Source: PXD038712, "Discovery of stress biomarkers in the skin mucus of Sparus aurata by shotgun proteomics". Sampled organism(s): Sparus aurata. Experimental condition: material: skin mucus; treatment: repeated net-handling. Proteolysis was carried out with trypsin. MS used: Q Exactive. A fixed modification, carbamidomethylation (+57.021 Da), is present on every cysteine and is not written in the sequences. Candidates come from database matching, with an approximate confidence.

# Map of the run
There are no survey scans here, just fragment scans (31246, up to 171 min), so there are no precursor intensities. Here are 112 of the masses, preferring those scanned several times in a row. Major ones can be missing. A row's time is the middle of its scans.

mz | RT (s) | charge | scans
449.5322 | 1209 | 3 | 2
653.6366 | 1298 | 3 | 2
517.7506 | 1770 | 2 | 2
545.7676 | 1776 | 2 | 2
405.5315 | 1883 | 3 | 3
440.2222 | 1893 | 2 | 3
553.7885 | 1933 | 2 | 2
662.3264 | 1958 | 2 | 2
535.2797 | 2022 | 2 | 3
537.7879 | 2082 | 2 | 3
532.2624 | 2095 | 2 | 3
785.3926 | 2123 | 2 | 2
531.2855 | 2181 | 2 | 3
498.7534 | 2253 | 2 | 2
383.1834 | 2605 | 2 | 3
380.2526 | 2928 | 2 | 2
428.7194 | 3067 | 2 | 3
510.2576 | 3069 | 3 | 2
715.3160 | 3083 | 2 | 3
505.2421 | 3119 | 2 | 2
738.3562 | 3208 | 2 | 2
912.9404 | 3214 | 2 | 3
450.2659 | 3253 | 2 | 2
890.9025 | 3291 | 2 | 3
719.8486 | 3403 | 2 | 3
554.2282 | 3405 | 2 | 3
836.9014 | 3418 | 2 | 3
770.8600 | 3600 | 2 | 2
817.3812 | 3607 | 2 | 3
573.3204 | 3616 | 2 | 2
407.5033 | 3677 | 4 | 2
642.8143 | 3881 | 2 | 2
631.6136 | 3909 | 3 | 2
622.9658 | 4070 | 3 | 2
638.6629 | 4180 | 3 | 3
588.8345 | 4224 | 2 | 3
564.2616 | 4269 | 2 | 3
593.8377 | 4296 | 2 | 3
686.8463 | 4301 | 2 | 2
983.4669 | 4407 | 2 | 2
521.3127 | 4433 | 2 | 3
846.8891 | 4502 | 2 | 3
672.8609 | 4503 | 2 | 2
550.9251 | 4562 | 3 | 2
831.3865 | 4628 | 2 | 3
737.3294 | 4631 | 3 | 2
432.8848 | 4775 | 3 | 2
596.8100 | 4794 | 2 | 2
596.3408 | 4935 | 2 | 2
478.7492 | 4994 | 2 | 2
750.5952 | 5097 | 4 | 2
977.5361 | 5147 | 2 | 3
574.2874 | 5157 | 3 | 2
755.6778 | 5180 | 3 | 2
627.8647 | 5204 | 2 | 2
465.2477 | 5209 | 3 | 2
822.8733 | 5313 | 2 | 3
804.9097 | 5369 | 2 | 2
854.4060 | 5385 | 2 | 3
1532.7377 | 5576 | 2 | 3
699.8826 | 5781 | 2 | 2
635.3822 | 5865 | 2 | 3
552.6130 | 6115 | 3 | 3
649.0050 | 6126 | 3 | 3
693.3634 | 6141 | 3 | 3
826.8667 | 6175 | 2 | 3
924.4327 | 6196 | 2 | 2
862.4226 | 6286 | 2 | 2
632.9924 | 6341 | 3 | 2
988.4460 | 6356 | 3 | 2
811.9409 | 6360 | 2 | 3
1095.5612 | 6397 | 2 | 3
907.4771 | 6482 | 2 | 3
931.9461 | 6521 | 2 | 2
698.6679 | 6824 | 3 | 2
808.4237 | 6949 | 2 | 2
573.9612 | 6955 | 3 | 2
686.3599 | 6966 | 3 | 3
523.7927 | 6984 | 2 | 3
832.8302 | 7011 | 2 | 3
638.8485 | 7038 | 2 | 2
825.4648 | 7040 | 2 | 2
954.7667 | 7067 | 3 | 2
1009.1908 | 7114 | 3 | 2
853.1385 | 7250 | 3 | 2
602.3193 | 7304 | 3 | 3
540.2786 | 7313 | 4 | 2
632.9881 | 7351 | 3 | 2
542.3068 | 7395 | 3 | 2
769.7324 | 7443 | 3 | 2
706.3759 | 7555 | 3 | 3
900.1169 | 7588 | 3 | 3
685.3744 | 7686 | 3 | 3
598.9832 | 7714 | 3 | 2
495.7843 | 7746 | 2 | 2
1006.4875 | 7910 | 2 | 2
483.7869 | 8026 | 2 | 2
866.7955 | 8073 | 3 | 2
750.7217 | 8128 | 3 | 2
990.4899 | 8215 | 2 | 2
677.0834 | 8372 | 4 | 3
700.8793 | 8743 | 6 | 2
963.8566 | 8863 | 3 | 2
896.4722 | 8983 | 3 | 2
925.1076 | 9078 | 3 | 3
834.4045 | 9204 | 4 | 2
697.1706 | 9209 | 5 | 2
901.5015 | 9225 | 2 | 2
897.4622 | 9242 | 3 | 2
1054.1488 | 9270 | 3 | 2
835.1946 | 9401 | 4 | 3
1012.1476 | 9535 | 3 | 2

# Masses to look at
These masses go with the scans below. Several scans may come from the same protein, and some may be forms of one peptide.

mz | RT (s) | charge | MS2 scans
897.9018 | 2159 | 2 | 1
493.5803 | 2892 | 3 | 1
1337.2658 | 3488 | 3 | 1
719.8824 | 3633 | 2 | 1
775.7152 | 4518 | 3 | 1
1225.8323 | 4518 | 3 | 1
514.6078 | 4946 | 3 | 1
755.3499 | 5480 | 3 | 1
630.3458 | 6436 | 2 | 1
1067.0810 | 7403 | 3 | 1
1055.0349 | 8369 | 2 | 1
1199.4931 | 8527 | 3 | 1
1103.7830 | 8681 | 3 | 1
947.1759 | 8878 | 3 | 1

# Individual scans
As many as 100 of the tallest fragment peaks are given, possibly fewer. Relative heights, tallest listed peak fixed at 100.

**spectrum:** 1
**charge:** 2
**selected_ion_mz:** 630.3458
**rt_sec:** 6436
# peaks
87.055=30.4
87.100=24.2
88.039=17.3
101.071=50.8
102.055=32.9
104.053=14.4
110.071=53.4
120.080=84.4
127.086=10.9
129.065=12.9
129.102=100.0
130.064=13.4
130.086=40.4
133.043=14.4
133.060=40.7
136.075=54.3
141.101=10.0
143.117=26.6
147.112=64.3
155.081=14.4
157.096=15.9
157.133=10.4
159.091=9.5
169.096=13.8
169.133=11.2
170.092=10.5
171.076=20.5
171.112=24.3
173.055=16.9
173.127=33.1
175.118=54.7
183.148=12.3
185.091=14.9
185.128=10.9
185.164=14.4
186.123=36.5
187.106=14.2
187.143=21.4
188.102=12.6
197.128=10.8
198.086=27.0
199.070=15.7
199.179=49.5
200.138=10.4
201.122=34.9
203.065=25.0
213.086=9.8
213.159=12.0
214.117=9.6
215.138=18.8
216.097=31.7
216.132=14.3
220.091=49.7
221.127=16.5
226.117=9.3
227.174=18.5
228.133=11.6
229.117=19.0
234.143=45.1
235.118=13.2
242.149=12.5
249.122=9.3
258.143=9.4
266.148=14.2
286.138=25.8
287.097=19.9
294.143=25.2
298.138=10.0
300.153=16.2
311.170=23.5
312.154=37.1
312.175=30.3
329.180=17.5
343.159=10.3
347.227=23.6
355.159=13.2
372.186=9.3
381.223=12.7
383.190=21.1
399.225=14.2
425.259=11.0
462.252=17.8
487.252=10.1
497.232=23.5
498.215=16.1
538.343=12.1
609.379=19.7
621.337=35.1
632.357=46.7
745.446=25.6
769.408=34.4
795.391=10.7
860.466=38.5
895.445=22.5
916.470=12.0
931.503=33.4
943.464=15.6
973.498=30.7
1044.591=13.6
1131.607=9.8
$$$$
Assignment: QSLADLGLDISK (prob. 0.99)
From: Solute carrier family 25 member 24 (slc25a24, A0A671YTJ7)
Peak identities: 129.102 y(1)-H2O, 147.112 y(1), 101.071 a(1), 632.357 y(6), 234.143 y(2), 130.086 y(1)-NH3, 860.466 y(8), 312.154 b(3)-NH3, 621.337 p-H2O++, 931.503 y(9), 216.097 b(2), 198.086 b(2)-H2O, 286.138 internal DLG, 745.446 y(7), 347.227 y(3), 497.232 b(5)-H2O, 311.170 b(3)-H2O, 895.445 b(9)-H2O, 383.190 b(4)-NH3, 462.252 y(4), 329.180 b(3), 88.039 D immonium, 300.153 internal LAD, 498.215 b(5)-NH3, 199.070 b(2)-NH3, 216.132 y(2)-H2O, 399.225 internal DLGL, 1044.591 y(10), 188.102 a(2)

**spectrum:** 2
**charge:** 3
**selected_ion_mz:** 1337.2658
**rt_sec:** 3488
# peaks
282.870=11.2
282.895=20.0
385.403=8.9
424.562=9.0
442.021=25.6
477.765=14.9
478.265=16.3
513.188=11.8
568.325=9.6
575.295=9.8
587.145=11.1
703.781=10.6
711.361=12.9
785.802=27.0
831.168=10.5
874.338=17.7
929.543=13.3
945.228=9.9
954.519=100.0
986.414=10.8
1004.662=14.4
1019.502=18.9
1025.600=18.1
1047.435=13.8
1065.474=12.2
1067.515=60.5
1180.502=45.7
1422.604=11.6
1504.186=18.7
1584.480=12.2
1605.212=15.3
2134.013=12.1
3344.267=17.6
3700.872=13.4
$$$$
Assignment: SEAASQEVSNPSDSADSDVPPSPEQENVSDPPSEATKPK (prob. 0.60) / something else (prob. 0.40)
From: Bridging integrator 2b (bin2b, A0A671V3D0), if the peptide is right
Peak identities: 954.519 y(9), 1067.515 y(20)++, 1504.186 y(29)++, 478.265 y(9)++ isotope, 477.765 y(9)++, 2134.013 y(20), 986.414 b(10)-NH3

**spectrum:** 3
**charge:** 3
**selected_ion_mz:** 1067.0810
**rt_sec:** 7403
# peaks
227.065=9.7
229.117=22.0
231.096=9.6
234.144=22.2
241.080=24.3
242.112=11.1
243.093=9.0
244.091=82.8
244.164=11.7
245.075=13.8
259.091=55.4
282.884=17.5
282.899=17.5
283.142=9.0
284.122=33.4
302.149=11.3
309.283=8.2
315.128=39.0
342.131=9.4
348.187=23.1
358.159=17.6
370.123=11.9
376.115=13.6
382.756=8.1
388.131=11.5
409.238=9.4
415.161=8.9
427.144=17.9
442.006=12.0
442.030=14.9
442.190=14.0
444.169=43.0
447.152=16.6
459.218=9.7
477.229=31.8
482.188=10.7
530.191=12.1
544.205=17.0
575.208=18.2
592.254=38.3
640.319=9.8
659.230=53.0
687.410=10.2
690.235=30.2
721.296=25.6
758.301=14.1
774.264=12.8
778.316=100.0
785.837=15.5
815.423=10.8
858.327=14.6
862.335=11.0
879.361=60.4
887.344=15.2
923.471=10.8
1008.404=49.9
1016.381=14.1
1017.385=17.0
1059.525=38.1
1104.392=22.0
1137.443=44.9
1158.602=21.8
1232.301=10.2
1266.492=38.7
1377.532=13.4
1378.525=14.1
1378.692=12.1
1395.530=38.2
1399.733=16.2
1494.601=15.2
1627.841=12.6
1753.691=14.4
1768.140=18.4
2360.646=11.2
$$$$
Assignment: DQAEMDPADMEDVEEVEEEETGEDENSK (prob. 0.99)
From: Nucleosome assembly protein 1-like 1 (NAP1L1, A0A671YLZ0)
Peak identities: 778.316 y(7), 244.091 b(2), 879.361 y(8), 259.091 internal EE, 659.230 internal PADMED, 1008.404 y(9), 1137.443 y(10), 444.169 b(4), 315.128 b(3), 1266.492 y(11), 592.254 y(5), 1395.530 y(12), 284.122 internal DPA, 477.229 y(4), 690.235 b(6), 721.296 y(6), 241.080 internal EE-H2O, 348.187 y(3), 234.144 y(2), 1104.392 b(10), 229.117 internal VE, 575.208 b(5), 427.144 b(4)-NH3, 358.159 internal VEE, 544.205 internal PADME, 447.152 internal AEMD, 1494.601 y(13), 858.327 b(8), 1378.525 y(24)++, 245.075 internal ED, 376.115 internal EMD, 1377.532 y(12)-H2O, 370.123 internal EEE-H2O, 388.131 internal EEE, 862.335 y(8)-NH3, 459.218 y(4)-H2O, 227.065 b(2)-NH3, 231.096 internal ET, 415.161 internal MDPA

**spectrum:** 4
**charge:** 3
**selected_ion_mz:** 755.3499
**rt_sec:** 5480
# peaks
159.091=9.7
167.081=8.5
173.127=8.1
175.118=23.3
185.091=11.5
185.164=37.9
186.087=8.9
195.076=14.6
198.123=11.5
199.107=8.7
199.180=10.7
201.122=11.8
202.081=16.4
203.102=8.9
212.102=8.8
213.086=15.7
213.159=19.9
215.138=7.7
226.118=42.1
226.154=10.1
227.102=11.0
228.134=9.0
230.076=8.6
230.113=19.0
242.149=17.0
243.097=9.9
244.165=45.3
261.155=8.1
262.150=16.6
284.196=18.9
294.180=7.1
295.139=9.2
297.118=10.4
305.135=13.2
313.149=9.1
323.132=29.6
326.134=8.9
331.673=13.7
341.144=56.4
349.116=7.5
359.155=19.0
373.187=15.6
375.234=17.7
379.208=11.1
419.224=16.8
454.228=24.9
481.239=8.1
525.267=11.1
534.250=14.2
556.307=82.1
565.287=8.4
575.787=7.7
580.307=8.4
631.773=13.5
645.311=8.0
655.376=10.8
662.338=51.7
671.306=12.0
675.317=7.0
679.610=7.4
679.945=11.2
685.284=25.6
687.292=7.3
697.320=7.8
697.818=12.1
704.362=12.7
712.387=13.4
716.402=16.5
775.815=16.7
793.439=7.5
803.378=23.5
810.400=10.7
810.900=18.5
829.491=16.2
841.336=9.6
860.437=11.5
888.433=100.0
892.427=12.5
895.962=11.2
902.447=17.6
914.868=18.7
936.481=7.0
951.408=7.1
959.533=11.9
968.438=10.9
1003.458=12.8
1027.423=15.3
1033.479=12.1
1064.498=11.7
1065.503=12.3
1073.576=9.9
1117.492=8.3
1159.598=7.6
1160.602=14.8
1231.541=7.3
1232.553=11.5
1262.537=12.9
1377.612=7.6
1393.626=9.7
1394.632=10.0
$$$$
Assignment: GQHPPSAQVMNNDPEPWGFR (prob. 0.99)
From: protein O-GlcNAcase (ogal, A0A671TJV9)
Peak identities: 888.433 y(7), 662.338 y(5), 803.378 b(8), 175.118 y(1), 902.447 b(9), 331.673 y(5)++, 305.135 b(3)-H2O, 1003.458 y(8), 1033.479 b(10), 379.208 y(3), 159.091 W immonium, 186.087 b(2), 580.307 internal PPSAQV, 565.287 y(4), 1117.492 y(9), 481.239 internal PPSAQ, 645.311 y(5)-NH3, 1231.541 y(10), 675.317 b(7)
Probably mixed in: ETQLAVLIEDNNEHVPSQPK, charge 3, m/z 754.38; its peaks: 244.165 y(2), 359.155 b(3), 556.307 y(5), 655.376 y(6), 1393.626 y(12)

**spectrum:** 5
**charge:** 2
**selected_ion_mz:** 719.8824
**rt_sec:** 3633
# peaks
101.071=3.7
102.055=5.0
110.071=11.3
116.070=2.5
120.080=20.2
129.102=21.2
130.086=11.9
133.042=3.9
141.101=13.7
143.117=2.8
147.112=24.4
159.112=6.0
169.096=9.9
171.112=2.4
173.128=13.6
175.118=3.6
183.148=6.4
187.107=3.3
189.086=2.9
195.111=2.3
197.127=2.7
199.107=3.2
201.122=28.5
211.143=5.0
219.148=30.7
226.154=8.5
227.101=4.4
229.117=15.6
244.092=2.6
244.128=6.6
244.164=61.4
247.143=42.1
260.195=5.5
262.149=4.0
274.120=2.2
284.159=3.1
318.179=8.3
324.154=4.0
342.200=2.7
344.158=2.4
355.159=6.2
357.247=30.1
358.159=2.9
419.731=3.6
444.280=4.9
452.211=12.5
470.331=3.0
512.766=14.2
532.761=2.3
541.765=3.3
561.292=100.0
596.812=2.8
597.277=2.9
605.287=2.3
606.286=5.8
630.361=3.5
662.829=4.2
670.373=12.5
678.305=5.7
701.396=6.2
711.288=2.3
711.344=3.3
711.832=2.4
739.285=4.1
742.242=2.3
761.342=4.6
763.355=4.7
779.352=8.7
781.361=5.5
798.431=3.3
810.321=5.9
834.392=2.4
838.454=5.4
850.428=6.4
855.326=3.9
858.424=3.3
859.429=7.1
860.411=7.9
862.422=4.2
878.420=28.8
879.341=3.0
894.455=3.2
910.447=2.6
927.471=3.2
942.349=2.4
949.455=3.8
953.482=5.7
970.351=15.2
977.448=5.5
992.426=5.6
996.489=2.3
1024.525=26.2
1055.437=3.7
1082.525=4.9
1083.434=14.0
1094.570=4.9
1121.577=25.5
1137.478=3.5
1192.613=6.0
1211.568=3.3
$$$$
Assignment: VFAPPEQPETVPK (prob. 0.99)
From: Jupiter microtubule associated homolog 2 (JPT2, A0A671VQQ8)
Peak identities: 561.292 y(10)++, 244.164 y(2), 247.143 b(2), 219.148 a(2), 201.122 internal TV, 1024.525 y(9), 1121.577 y(10), 147.112 y(1), 129.102 y(1)-H2O, 120.080 F immonium, 512.766 y(9)++, 141.101 internal AP-CO, 173.128 internal TV-CO, 670.373 y(6), 452.211 internal PPEQ, 130.086 y(1)-NH3, 169.096 internal AP, 226.154 y(2)-H2O, 318.179 b(3), 355.159 internal PEQ, 1192.613 y(11), 678.305 internal PPEQPE, 102.055 E immonium, 444.280 y(4), 227.101 internal PE, 324.154 internal PPE, 101.071 Q immonium, 798.431 y(7), 199.107 internal PE-CO, 927.471 y(8), 596.812 y(11)++, 197.127 internal VP, 910.447 y(8)-NH3, 195.111 internal PP

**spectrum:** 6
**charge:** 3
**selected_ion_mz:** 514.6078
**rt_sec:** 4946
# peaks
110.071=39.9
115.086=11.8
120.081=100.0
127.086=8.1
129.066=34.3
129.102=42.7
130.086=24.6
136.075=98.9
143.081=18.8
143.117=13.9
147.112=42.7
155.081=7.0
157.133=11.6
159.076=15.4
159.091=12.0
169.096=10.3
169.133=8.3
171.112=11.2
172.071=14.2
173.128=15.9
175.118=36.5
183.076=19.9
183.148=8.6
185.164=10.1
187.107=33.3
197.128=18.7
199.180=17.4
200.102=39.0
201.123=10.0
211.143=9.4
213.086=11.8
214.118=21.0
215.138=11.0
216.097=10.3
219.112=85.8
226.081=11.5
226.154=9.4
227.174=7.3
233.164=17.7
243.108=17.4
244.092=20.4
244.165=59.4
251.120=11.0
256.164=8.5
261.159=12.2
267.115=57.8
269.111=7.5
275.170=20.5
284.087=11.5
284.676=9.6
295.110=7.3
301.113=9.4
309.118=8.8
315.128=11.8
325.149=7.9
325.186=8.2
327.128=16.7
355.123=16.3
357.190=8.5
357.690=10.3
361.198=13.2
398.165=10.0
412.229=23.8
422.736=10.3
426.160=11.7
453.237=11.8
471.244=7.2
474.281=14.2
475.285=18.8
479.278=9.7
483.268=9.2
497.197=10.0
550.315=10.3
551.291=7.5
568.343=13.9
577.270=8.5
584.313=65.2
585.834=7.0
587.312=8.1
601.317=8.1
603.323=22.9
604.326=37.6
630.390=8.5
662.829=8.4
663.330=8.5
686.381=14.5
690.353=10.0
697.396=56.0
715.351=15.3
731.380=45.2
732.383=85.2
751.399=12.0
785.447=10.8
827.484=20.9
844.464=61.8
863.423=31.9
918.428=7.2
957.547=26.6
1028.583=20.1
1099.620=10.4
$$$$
Assignment: AGNEAAALFLATHGAK (prob. 0.99)
From: Ankyrin repeat and FYVE domain containing 1 (ANKFY1, A0A671U098)
Peak identities: 120.081 F immonium, 584.313 y(6), 844.464 y(8), 697.396 y(7), 147.112 y(1), 129.102 y(1)-H2O, 110.071 H immonium, 129.066 b(2), 957.547 y(9), 130.086 y(1)-NH3, 412.229 y(4), 214.118 internal AAA, 275.170 y(3), 1028.583 y(10), 243.108 b(3), 355.123 b(4)-NH3, 315.128 internal NEA, 426.160 b(5)-NH3, 226.081 b(3)-NH3, 1099.620 y(11), 550.315 y(11)++, 422.736 y(8)++, 201.123 y(2)-NH3, 497.197 b(6)-NH3, 479.278 y(9)++, 301.113 internal GNE, 663.330 b(14)++ isotope, 256.164 internal AAL, 662.829 b(14)++, 585.834 y(12)++

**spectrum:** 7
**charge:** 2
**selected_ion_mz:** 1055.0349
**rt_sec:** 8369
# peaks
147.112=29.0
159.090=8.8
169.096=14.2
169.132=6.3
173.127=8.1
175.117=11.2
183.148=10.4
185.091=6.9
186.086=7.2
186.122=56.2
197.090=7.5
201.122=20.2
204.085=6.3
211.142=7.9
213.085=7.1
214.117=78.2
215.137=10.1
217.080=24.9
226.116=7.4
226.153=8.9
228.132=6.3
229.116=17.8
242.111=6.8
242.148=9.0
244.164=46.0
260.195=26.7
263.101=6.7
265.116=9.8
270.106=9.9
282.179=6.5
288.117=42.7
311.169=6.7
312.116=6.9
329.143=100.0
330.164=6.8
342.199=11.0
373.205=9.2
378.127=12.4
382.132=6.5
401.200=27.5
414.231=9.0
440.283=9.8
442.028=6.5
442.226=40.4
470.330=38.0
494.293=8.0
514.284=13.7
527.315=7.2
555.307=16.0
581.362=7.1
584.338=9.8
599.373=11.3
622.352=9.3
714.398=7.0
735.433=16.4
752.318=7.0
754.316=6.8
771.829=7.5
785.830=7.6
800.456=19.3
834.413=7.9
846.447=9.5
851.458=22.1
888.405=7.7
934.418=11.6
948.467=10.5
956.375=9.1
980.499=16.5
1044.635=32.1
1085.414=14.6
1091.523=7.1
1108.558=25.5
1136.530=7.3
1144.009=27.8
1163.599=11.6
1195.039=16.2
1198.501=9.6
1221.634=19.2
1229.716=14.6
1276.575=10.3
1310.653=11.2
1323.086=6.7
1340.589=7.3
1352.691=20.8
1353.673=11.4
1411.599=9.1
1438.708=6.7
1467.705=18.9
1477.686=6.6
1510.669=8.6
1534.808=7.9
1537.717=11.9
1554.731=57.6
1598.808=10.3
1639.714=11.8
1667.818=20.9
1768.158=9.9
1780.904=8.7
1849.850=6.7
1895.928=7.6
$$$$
Assignment: NVDLLSDMLQEHDEPILK (prob. 0.99)
From: Nucleosome assembly protein 1-like 1 (NAP1L1, A0A671YLZ0)
Peak identities: 329.143 b(3), 214.117 b(2), 1554.731 y(13), 186.122 a(2), 442.226 b(4), 470.330 y(4), 147.112 y(1), 260.195 y(2), 1108.558 y(9), 851.458 y(7), 1667.818 y(14), 201.122 internal LS, 1221.634 y(10), 1467.705 y(12), 229.116 internal DL, 980.499 y(8), 555.307 b(5), 1537.717 y(13)-NH3, 1639.714 b(14), 599.373 y(5), 342.199 internal DLL, 948.467 y(16)++, 183.148 internal PI-CO, 242.148 internal LQ, 414.231 a(4), 1780.904 y(15), 1510.669 b(13), 173.127 internal LS-CO, 834.413 y(14)++, 211.142 internal PI, 888.405 b(8), 1895.928 y(16), 197.090 b(2)-NH3, 527.315 a(5), 1091.523 y(9)-NH3, 581.362 y(5)-H2O, 714.398 y(6), 312.116 b(3)-NH3, 1849.850 b(16), 382.132 internal EHD

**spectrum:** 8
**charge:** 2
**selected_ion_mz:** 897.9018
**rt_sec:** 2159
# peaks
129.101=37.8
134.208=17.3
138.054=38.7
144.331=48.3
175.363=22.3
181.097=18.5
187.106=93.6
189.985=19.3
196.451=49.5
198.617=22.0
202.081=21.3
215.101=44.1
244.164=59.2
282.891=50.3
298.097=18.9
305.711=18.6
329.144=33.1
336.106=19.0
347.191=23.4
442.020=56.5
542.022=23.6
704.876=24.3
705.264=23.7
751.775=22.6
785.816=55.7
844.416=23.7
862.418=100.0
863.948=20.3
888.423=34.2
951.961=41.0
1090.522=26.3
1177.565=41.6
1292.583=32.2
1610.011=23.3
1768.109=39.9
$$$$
Assignment: DVNSSDSDLSSAGTNTPK (prob. 0.90)
From: Bridging integrator 2b (bin2b, A0A671V3D0)
Peak identities: 862.418 y(9), 187.106 a(2), 244.164 y(2), 215.101 b(2), 1177.565 y(12), 129.101 y(1)-H2O, 329.144 b(3), 1292.583 y(13), 1090.522 y(11), 705.264 b(7), 844.416 y(9)-H2O

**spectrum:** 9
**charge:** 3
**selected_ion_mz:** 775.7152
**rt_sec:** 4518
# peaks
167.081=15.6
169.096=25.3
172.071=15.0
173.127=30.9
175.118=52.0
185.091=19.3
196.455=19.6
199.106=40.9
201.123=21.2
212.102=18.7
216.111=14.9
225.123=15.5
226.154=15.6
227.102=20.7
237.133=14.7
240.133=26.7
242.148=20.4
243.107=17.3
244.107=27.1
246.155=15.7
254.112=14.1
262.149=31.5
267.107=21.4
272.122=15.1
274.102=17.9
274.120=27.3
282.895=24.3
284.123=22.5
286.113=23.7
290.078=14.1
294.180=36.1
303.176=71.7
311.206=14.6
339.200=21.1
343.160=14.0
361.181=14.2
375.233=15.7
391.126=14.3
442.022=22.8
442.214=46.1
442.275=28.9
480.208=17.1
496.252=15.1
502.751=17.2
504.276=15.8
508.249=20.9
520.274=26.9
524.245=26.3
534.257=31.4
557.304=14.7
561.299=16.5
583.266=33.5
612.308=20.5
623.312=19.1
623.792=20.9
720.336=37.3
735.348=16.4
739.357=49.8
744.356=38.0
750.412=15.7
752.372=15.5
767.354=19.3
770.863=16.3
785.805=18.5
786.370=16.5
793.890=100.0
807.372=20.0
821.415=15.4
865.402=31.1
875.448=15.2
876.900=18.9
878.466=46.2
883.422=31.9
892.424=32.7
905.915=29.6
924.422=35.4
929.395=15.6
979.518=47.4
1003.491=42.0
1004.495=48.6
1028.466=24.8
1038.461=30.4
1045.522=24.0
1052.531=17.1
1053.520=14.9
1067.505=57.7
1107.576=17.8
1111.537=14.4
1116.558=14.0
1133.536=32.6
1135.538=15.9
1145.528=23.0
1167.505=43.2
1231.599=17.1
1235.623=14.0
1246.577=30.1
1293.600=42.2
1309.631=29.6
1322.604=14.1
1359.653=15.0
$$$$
Assignment: EEPAAVAAPPVPEPSPSSPPDQR (prob. 0.90)
From: Jupiter microtubule associated homolog 2 (JPT2, A0A671VQQ8)
Peak identities: 793.890 y(15)++, 303.176 y(2), 1067.505 y(10), 175.118 y(1), 739.357 b(8), 442.214 y(8)++, 1293.600 y(12), 294.180 internal PPV, 883.422 y(8), 534.257 y(10)++, 520.274 internal PPVPE, 240.133 internal PAA, 339.200 internal PAAV, 612.308 y(5), 242.148 internal AAV, 480.208 b(5)-H2O, 786.370 y(7), 272.122 internal SPS, 254.112 internal SPS-H2O

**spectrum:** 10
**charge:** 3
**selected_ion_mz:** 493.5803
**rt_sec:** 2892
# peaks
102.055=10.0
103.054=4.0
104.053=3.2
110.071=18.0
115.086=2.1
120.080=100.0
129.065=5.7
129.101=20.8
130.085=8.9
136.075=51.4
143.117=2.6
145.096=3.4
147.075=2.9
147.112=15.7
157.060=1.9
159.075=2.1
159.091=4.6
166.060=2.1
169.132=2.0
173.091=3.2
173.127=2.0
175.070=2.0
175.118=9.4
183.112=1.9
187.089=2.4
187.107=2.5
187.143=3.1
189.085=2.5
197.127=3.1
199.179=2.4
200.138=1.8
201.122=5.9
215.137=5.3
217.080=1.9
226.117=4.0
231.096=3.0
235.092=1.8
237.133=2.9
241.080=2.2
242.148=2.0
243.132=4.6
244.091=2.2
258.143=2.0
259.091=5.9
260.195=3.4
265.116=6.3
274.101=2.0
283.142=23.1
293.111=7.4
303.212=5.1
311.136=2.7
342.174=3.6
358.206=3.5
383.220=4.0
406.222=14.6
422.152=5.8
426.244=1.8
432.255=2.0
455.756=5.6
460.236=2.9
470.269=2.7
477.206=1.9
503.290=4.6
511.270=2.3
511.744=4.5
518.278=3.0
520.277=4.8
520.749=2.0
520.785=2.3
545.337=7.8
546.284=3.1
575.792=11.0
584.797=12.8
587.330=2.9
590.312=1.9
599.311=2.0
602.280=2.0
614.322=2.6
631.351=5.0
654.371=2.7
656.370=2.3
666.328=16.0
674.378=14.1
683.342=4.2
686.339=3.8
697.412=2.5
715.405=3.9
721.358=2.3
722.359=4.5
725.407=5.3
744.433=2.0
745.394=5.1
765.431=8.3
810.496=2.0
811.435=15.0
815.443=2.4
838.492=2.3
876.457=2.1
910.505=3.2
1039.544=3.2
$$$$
Assignment: FYEEVHELERK (prob. 0.99)
From: Nucleosome assembly protein 1-like 1 (NAP1L1, A0A671YLZ0)
Peak identities: 120.080 F immonium, 136.075 Y immonium, 283.142 a(2), 129.101 y(1)-H2O, 110.071 H immonium, 666.328 y(10)++, 147.112 y(1), 811.435 y(6), 406.222 y(6)++, 674.378 y(5), 584.797 y(9)++, 575.792 y(9)-H2O++, 102.055 E immonium, 130.085 y(1)-NH3, 545.337 y(4), 293.111 internal YE, 265.116 internal YE-CO, 259.091 internal EE, 422.152 internal YEE, 455.756 y(7)++, 215.137 internal EL-CO, 303.212 y(2), 520.277 y(8)++, 243.132 internal EL, 910.505 y(7), 1039.544 y(8), 231.096 internal EE-CO, 237.133 internal VH, 311.136 b(2), 656.370 y(5)-H2O, 511.270 y(8)-H2O++, 241.080 internal EE-H2O, 432.255 y(3)

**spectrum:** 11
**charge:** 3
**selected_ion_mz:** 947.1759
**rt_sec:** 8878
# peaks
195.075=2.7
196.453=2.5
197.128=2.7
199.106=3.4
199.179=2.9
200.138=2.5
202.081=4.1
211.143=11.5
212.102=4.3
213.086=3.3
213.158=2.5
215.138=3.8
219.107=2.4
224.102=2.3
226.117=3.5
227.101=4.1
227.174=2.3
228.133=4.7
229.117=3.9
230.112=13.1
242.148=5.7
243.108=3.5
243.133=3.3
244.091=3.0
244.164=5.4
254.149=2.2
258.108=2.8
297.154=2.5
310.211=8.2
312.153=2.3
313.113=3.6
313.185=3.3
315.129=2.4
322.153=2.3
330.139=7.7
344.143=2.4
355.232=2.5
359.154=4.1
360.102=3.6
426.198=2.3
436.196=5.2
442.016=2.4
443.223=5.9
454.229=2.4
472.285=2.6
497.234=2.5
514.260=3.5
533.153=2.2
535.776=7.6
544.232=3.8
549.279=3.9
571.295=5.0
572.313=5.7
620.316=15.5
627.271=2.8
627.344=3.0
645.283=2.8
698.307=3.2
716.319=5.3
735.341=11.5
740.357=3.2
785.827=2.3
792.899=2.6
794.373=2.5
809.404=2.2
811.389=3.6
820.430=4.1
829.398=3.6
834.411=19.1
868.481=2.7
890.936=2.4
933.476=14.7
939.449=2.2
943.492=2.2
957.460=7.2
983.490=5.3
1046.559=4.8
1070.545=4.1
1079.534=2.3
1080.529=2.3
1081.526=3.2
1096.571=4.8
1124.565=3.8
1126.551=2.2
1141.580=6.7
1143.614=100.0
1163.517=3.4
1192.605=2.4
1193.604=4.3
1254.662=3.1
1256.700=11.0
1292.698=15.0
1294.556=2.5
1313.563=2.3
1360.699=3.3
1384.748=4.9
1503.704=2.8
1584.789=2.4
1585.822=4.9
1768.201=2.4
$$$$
Assignment: TQEGQTALQLAISNQLPLVVDAICTR (prob. 0.90)
From: Ankyrin repeat and FYVE domain containing 1 (ANKFY1, A0A671U098)
Peak identities: 1143.614 y(10), 834.411 y(7), 620.316 y(5), 933.476 y(8), 230.112 b(2), 211.143 internal LP, 735.341 y(6), 1256.700 y(11), 310.211 internal PLV, 330.139 internal SNQ, 957.460 b(9), 1141.580 b(11), 443.223 internal ISNQ, 572.313 y(10)++, 242.148 internal LQ, 716.319 b(7), 436.196 y(3), 1384.748 y(12), 1585.822 y(14), 1046.559 y(9), 212.102 b(2)-H2O, 202.081 internal SN, 1070.545 b(10), 359.154 b(3), 549.279 y(4), 544.232 b(5), 811.389 b(8)-H2O, 829.398 b(8), 243.108 internal NQ, 313.185 internal ALQ, 213.086 b(2)-NH3, 698.307 b(7)-H2O, 1254.662 b(12), 627.271 b(6)-H2O, 645.283 b(6), 258.108 internal QE, 355.232 internal LQL, 213.158 internal LV, 315.129 internal QEG, 939.449 b(9)-H2O

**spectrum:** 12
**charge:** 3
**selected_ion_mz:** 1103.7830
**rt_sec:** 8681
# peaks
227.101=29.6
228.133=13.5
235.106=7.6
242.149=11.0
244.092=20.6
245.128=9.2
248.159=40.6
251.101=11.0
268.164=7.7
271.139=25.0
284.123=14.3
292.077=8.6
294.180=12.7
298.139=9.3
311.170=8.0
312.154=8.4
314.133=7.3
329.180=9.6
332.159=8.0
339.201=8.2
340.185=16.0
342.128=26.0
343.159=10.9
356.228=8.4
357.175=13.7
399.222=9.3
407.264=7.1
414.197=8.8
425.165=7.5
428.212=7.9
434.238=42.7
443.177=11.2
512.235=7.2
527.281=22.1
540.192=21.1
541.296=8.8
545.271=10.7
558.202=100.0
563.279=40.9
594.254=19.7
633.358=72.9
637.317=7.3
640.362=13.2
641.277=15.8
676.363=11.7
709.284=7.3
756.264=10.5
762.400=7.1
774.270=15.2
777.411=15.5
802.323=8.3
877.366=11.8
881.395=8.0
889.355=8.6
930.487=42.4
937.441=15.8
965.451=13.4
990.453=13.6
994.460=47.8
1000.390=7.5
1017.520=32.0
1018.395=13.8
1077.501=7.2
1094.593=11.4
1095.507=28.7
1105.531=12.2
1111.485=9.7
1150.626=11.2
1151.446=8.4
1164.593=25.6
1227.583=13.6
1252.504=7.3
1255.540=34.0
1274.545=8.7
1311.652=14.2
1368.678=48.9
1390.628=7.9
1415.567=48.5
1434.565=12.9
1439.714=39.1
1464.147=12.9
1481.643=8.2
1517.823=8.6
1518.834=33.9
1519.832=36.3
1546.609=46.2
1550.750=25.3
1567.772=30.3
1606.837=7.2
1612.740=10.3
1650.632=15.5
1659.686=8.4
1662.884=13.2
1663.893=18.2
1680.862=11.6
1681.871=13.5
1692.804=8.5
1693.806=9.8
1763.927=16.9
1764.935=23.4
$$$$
Assignment: SEPDETDPFSFDGPEIMCCTGCTIEWTK (prob. 0.98)
From: Nucleosome assembly protein 1-like 1 (NAP1L1, A0A671YLZ0)
Peak identities: 558.202 b(5), 1415.567 y(11), 994.460 y(8), 1546.609 y(12), 434.238 y(3), 563.279 y(4), 248.159 y(2), 1255.540 y(10), 1095.507 y(9), 342.128 internal EPD, 540.192 b(5)-H2O, 594.254 internal PFSFD, 340.185 internal PEI, 937.441 y(7), 777.411 y(6), 1650.632 b(15), 774.270 b(7), 284.123 internal GPE, 1018.395 b(9), 676.363 y(5), 443.177 internal PDET, 545.271 y(4)-H2O, 756.264 b(7)-H2O, 1659.686 y(13), 332.159 internal PFS, 1000.390 b(9)-H2O, 314.133 b(3), 1252.504 b(11), 1077.501 y(9)-H2O

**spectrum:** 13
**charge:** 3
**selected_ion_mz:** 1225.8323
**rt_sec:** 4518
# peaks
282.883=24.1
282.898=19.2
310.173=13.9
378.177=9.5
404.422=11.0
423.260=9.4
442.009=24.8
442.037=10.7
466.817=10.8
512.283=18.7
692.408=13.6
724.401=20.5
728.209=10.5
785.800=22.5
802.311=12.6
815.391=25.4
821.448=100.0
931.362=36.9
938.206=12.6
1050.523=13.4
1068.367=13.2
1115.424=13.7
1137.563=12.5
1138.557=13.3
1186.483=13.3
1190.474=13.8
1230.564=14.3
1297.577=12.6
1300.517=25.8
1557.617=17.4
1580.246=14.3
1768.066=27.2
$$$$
Assignment: EEEEREEPSANQETADSEDDSCSDNPPGFLYK at M+1 (prob. 0.90)
From: Bridging integrator 2b (bin2b, A0A671V3D0)
Peak identities: 821.448 y(7), 931.362 b(7), 1300.517 b(11), 724.401 y(6), 512.283 internal PPGFL, 1557.617 b(13), 310.173 y(2), 1115.424 y(20)-NH3++, 1050.523 y(9), 1138.557 y(10) isotope, 1186.483 b(10), 802.311 b(6), 1297.577 y(11), 1137.563 y(10), 423.260 y(3)

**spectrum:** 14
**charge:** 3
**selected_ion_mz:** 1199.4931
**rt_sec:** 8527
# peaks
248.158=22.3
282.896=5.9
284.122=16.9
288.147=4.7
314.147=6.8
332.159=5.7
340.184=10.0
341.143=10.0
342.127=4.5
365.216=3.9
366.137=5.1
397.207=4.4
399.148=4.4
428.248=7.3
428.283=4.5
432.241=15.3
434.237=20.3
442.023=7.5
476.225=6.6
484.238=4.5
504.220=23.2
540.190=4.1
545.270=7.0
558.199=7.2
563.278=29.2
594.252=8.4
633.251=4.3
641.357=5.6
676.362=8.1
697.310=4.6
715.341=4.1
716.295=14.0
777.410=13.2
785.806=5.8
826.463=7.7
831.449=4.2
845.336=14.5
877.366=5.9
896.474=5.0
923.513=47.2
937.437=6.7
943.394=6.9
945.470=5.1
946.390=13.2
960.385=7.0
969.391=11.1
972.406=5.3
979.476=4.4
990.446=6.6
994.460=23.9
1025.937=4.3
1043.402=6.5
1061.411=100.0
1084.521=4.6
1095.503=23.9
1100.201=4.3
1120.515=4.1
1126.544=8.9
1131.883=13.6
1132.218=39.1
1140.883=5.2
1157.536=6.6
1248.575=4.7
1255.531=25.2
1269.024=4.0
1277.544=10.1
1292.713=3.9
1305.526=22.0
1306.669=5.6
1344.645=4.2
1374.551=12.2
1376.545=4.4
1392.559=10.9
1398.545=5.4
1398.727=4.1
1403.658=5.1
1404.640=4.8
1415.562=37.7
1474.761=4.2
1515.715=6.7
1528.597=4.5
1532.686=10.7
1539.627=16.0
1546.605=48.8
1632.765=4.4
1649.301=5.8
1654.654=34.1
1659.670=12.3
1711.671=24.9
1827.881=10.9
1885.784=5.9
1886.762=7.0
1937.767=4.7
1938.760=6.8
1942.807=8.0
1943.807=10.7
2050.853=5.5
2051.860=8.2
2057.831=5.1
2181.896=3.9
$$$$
Against scan 12, this peptide measures about 287.13 Da heavier. Shared peaks include that scan's y(6), y(7), y(8), y(9), y(10), y(11), y(12) and y(13). Moved by the same mass: scan 12's b(5) to 845.336 (b(7) here), b(7) to 1061.411 (b(9) here), b(9) to 1305.526 (b(11) here), b(11) to 1539.627 (b(13) here), b(15) to 1937.767 (b(17) here).
Assignment: MRSEPDETDPFSFDGPEIMCCTGCTIEWTK (prob. 0.99)
From: Nucleosome assembly protein 1-like 1 (NAP1L1, A0A671YLZ0)
Peak identities: 1061.411 b(9), 1546.605 y(12), 1415.562 y(11), 1654.654 b(14), 563.278 y(4), 1255.531 y(10), 1711.671 b(15), 994.460 y(8), 1095.503 y(9), 504.220 b(4), 248.158 y(2), 1305.526 b(11), 434.237 y(3), 284.122 internal GPE, 1539.627 b(13), 845.336 b(7), 716.295 b(6), 946.390 b(8), 777.410 y(6), 1659.670 y(13), 1374.551 b(12)-H2O, 969.391 b(17)++, 1392.559 b(12), 1943.807 y(16) isotope, 1277.544 a(11), 340.184 internal PEI, 594.252 internal PFSFD, 2051.860 b(18) isotope, 676.362 y(5), 1942.807 y(16), 558.199 internal PDETD, 545.270 y(4)-H2O, 960.385 b(17)-H2O++, 943.394 y(15)++, 314.147 internal PFS-H2O, 1938.760 b(17) isotope, 937.437 y(7), 476.225 a(4), 1043.402 b(9)-H2O, 1885.784 y(15), 332.159 internal PFS, 2050.853 b(18), 1398.545 y(11)-NH3, 2057.831 y(17), 1937.767 b(17), 288.147 b(2), 342.127 internal EPD, 1528.597 y(12)-H2O, 397.207 internal GPEI, 399.148 internal DGPE, 1025.937 b(18)++, 2181.896 b(19)

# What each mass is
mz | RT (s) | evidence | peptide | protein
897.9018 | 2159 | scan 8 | DVNSSDSDLSSAGTNTPK | bin2b
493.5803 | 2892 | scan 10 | FYEEVHELERK | NAP1L1
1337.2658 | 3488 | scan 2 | SEAASQEVSNPSDSADSDVPPSPEQENVSDPPSEATKPK (uncertain) | bin2b, if the peptide is right
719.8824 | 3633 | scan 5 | VFAPPEQPETVPK | JPT2
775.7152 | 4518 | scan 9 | EEPAAVAAPPVPEPSPSSPPDQR | JPT2
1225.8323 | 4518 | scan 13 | EEEEREEPSANQETADSEDDSCSDNPPGFLYK at M+1 | bin2b
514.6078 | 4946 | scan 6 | AGNEAAALFLATHGAK | ANKFY1
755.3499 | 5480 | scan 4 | GQHPPSAQVMNNDPEPWGFR | ogal
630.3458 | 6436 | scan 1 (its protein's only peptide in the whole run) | QSLADLGLDISK | slc25a24 (rests on one peptide)
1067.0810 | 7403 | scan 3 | DQAEMDPADMEDVEEVEEEETGEDENSK | NAP1L1
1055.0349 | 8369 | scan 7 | NVDLLSDMLQEHDEPILK | NAP1L1
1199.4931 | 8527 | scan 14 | MRSEPDETDPFSFDGPEIMCCTGCTIEWTK | NAP1L1
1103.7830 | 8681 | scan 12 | SEPDETDPFSFDGPEIMCCTGCTIEWTK | NAP1L1
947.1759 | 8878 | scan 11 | TQEGQTALQLAISNQLPLVVDAICTR | ANKFY1

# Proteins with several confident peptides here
- Scans 3, 7, 10, 12 and 14: 5 peptides of Nucleosome assembly protein 1-like 1 (NAP1L1, A0A671YLZ0). These scans cover residues 8-35, 96-106, 182-199 and 240-269 of its 398 residues.
- Scans 5 and 9: 2 peptides of Jupiter microtubule associated homolog 2 (JPT2, A0A671VQQ8). These scans cover residues 52-64 and 157-179 of its 215 residues.
- Scans 6 and 11: 2 peptides of Ankyrin repeat and FYVE domain containing 1 (ANKFY1, A0A671U098). These scans cover residues 475-490 and 650-675 of its 1167 residues.
- Scans 8 and 13: 2 peptides of Bridging integrator 2b (bin2b, A0A671V3D0). These scans cover residues 326-343 and 469-500 of its 568 residues. Scan 2 may belong here too.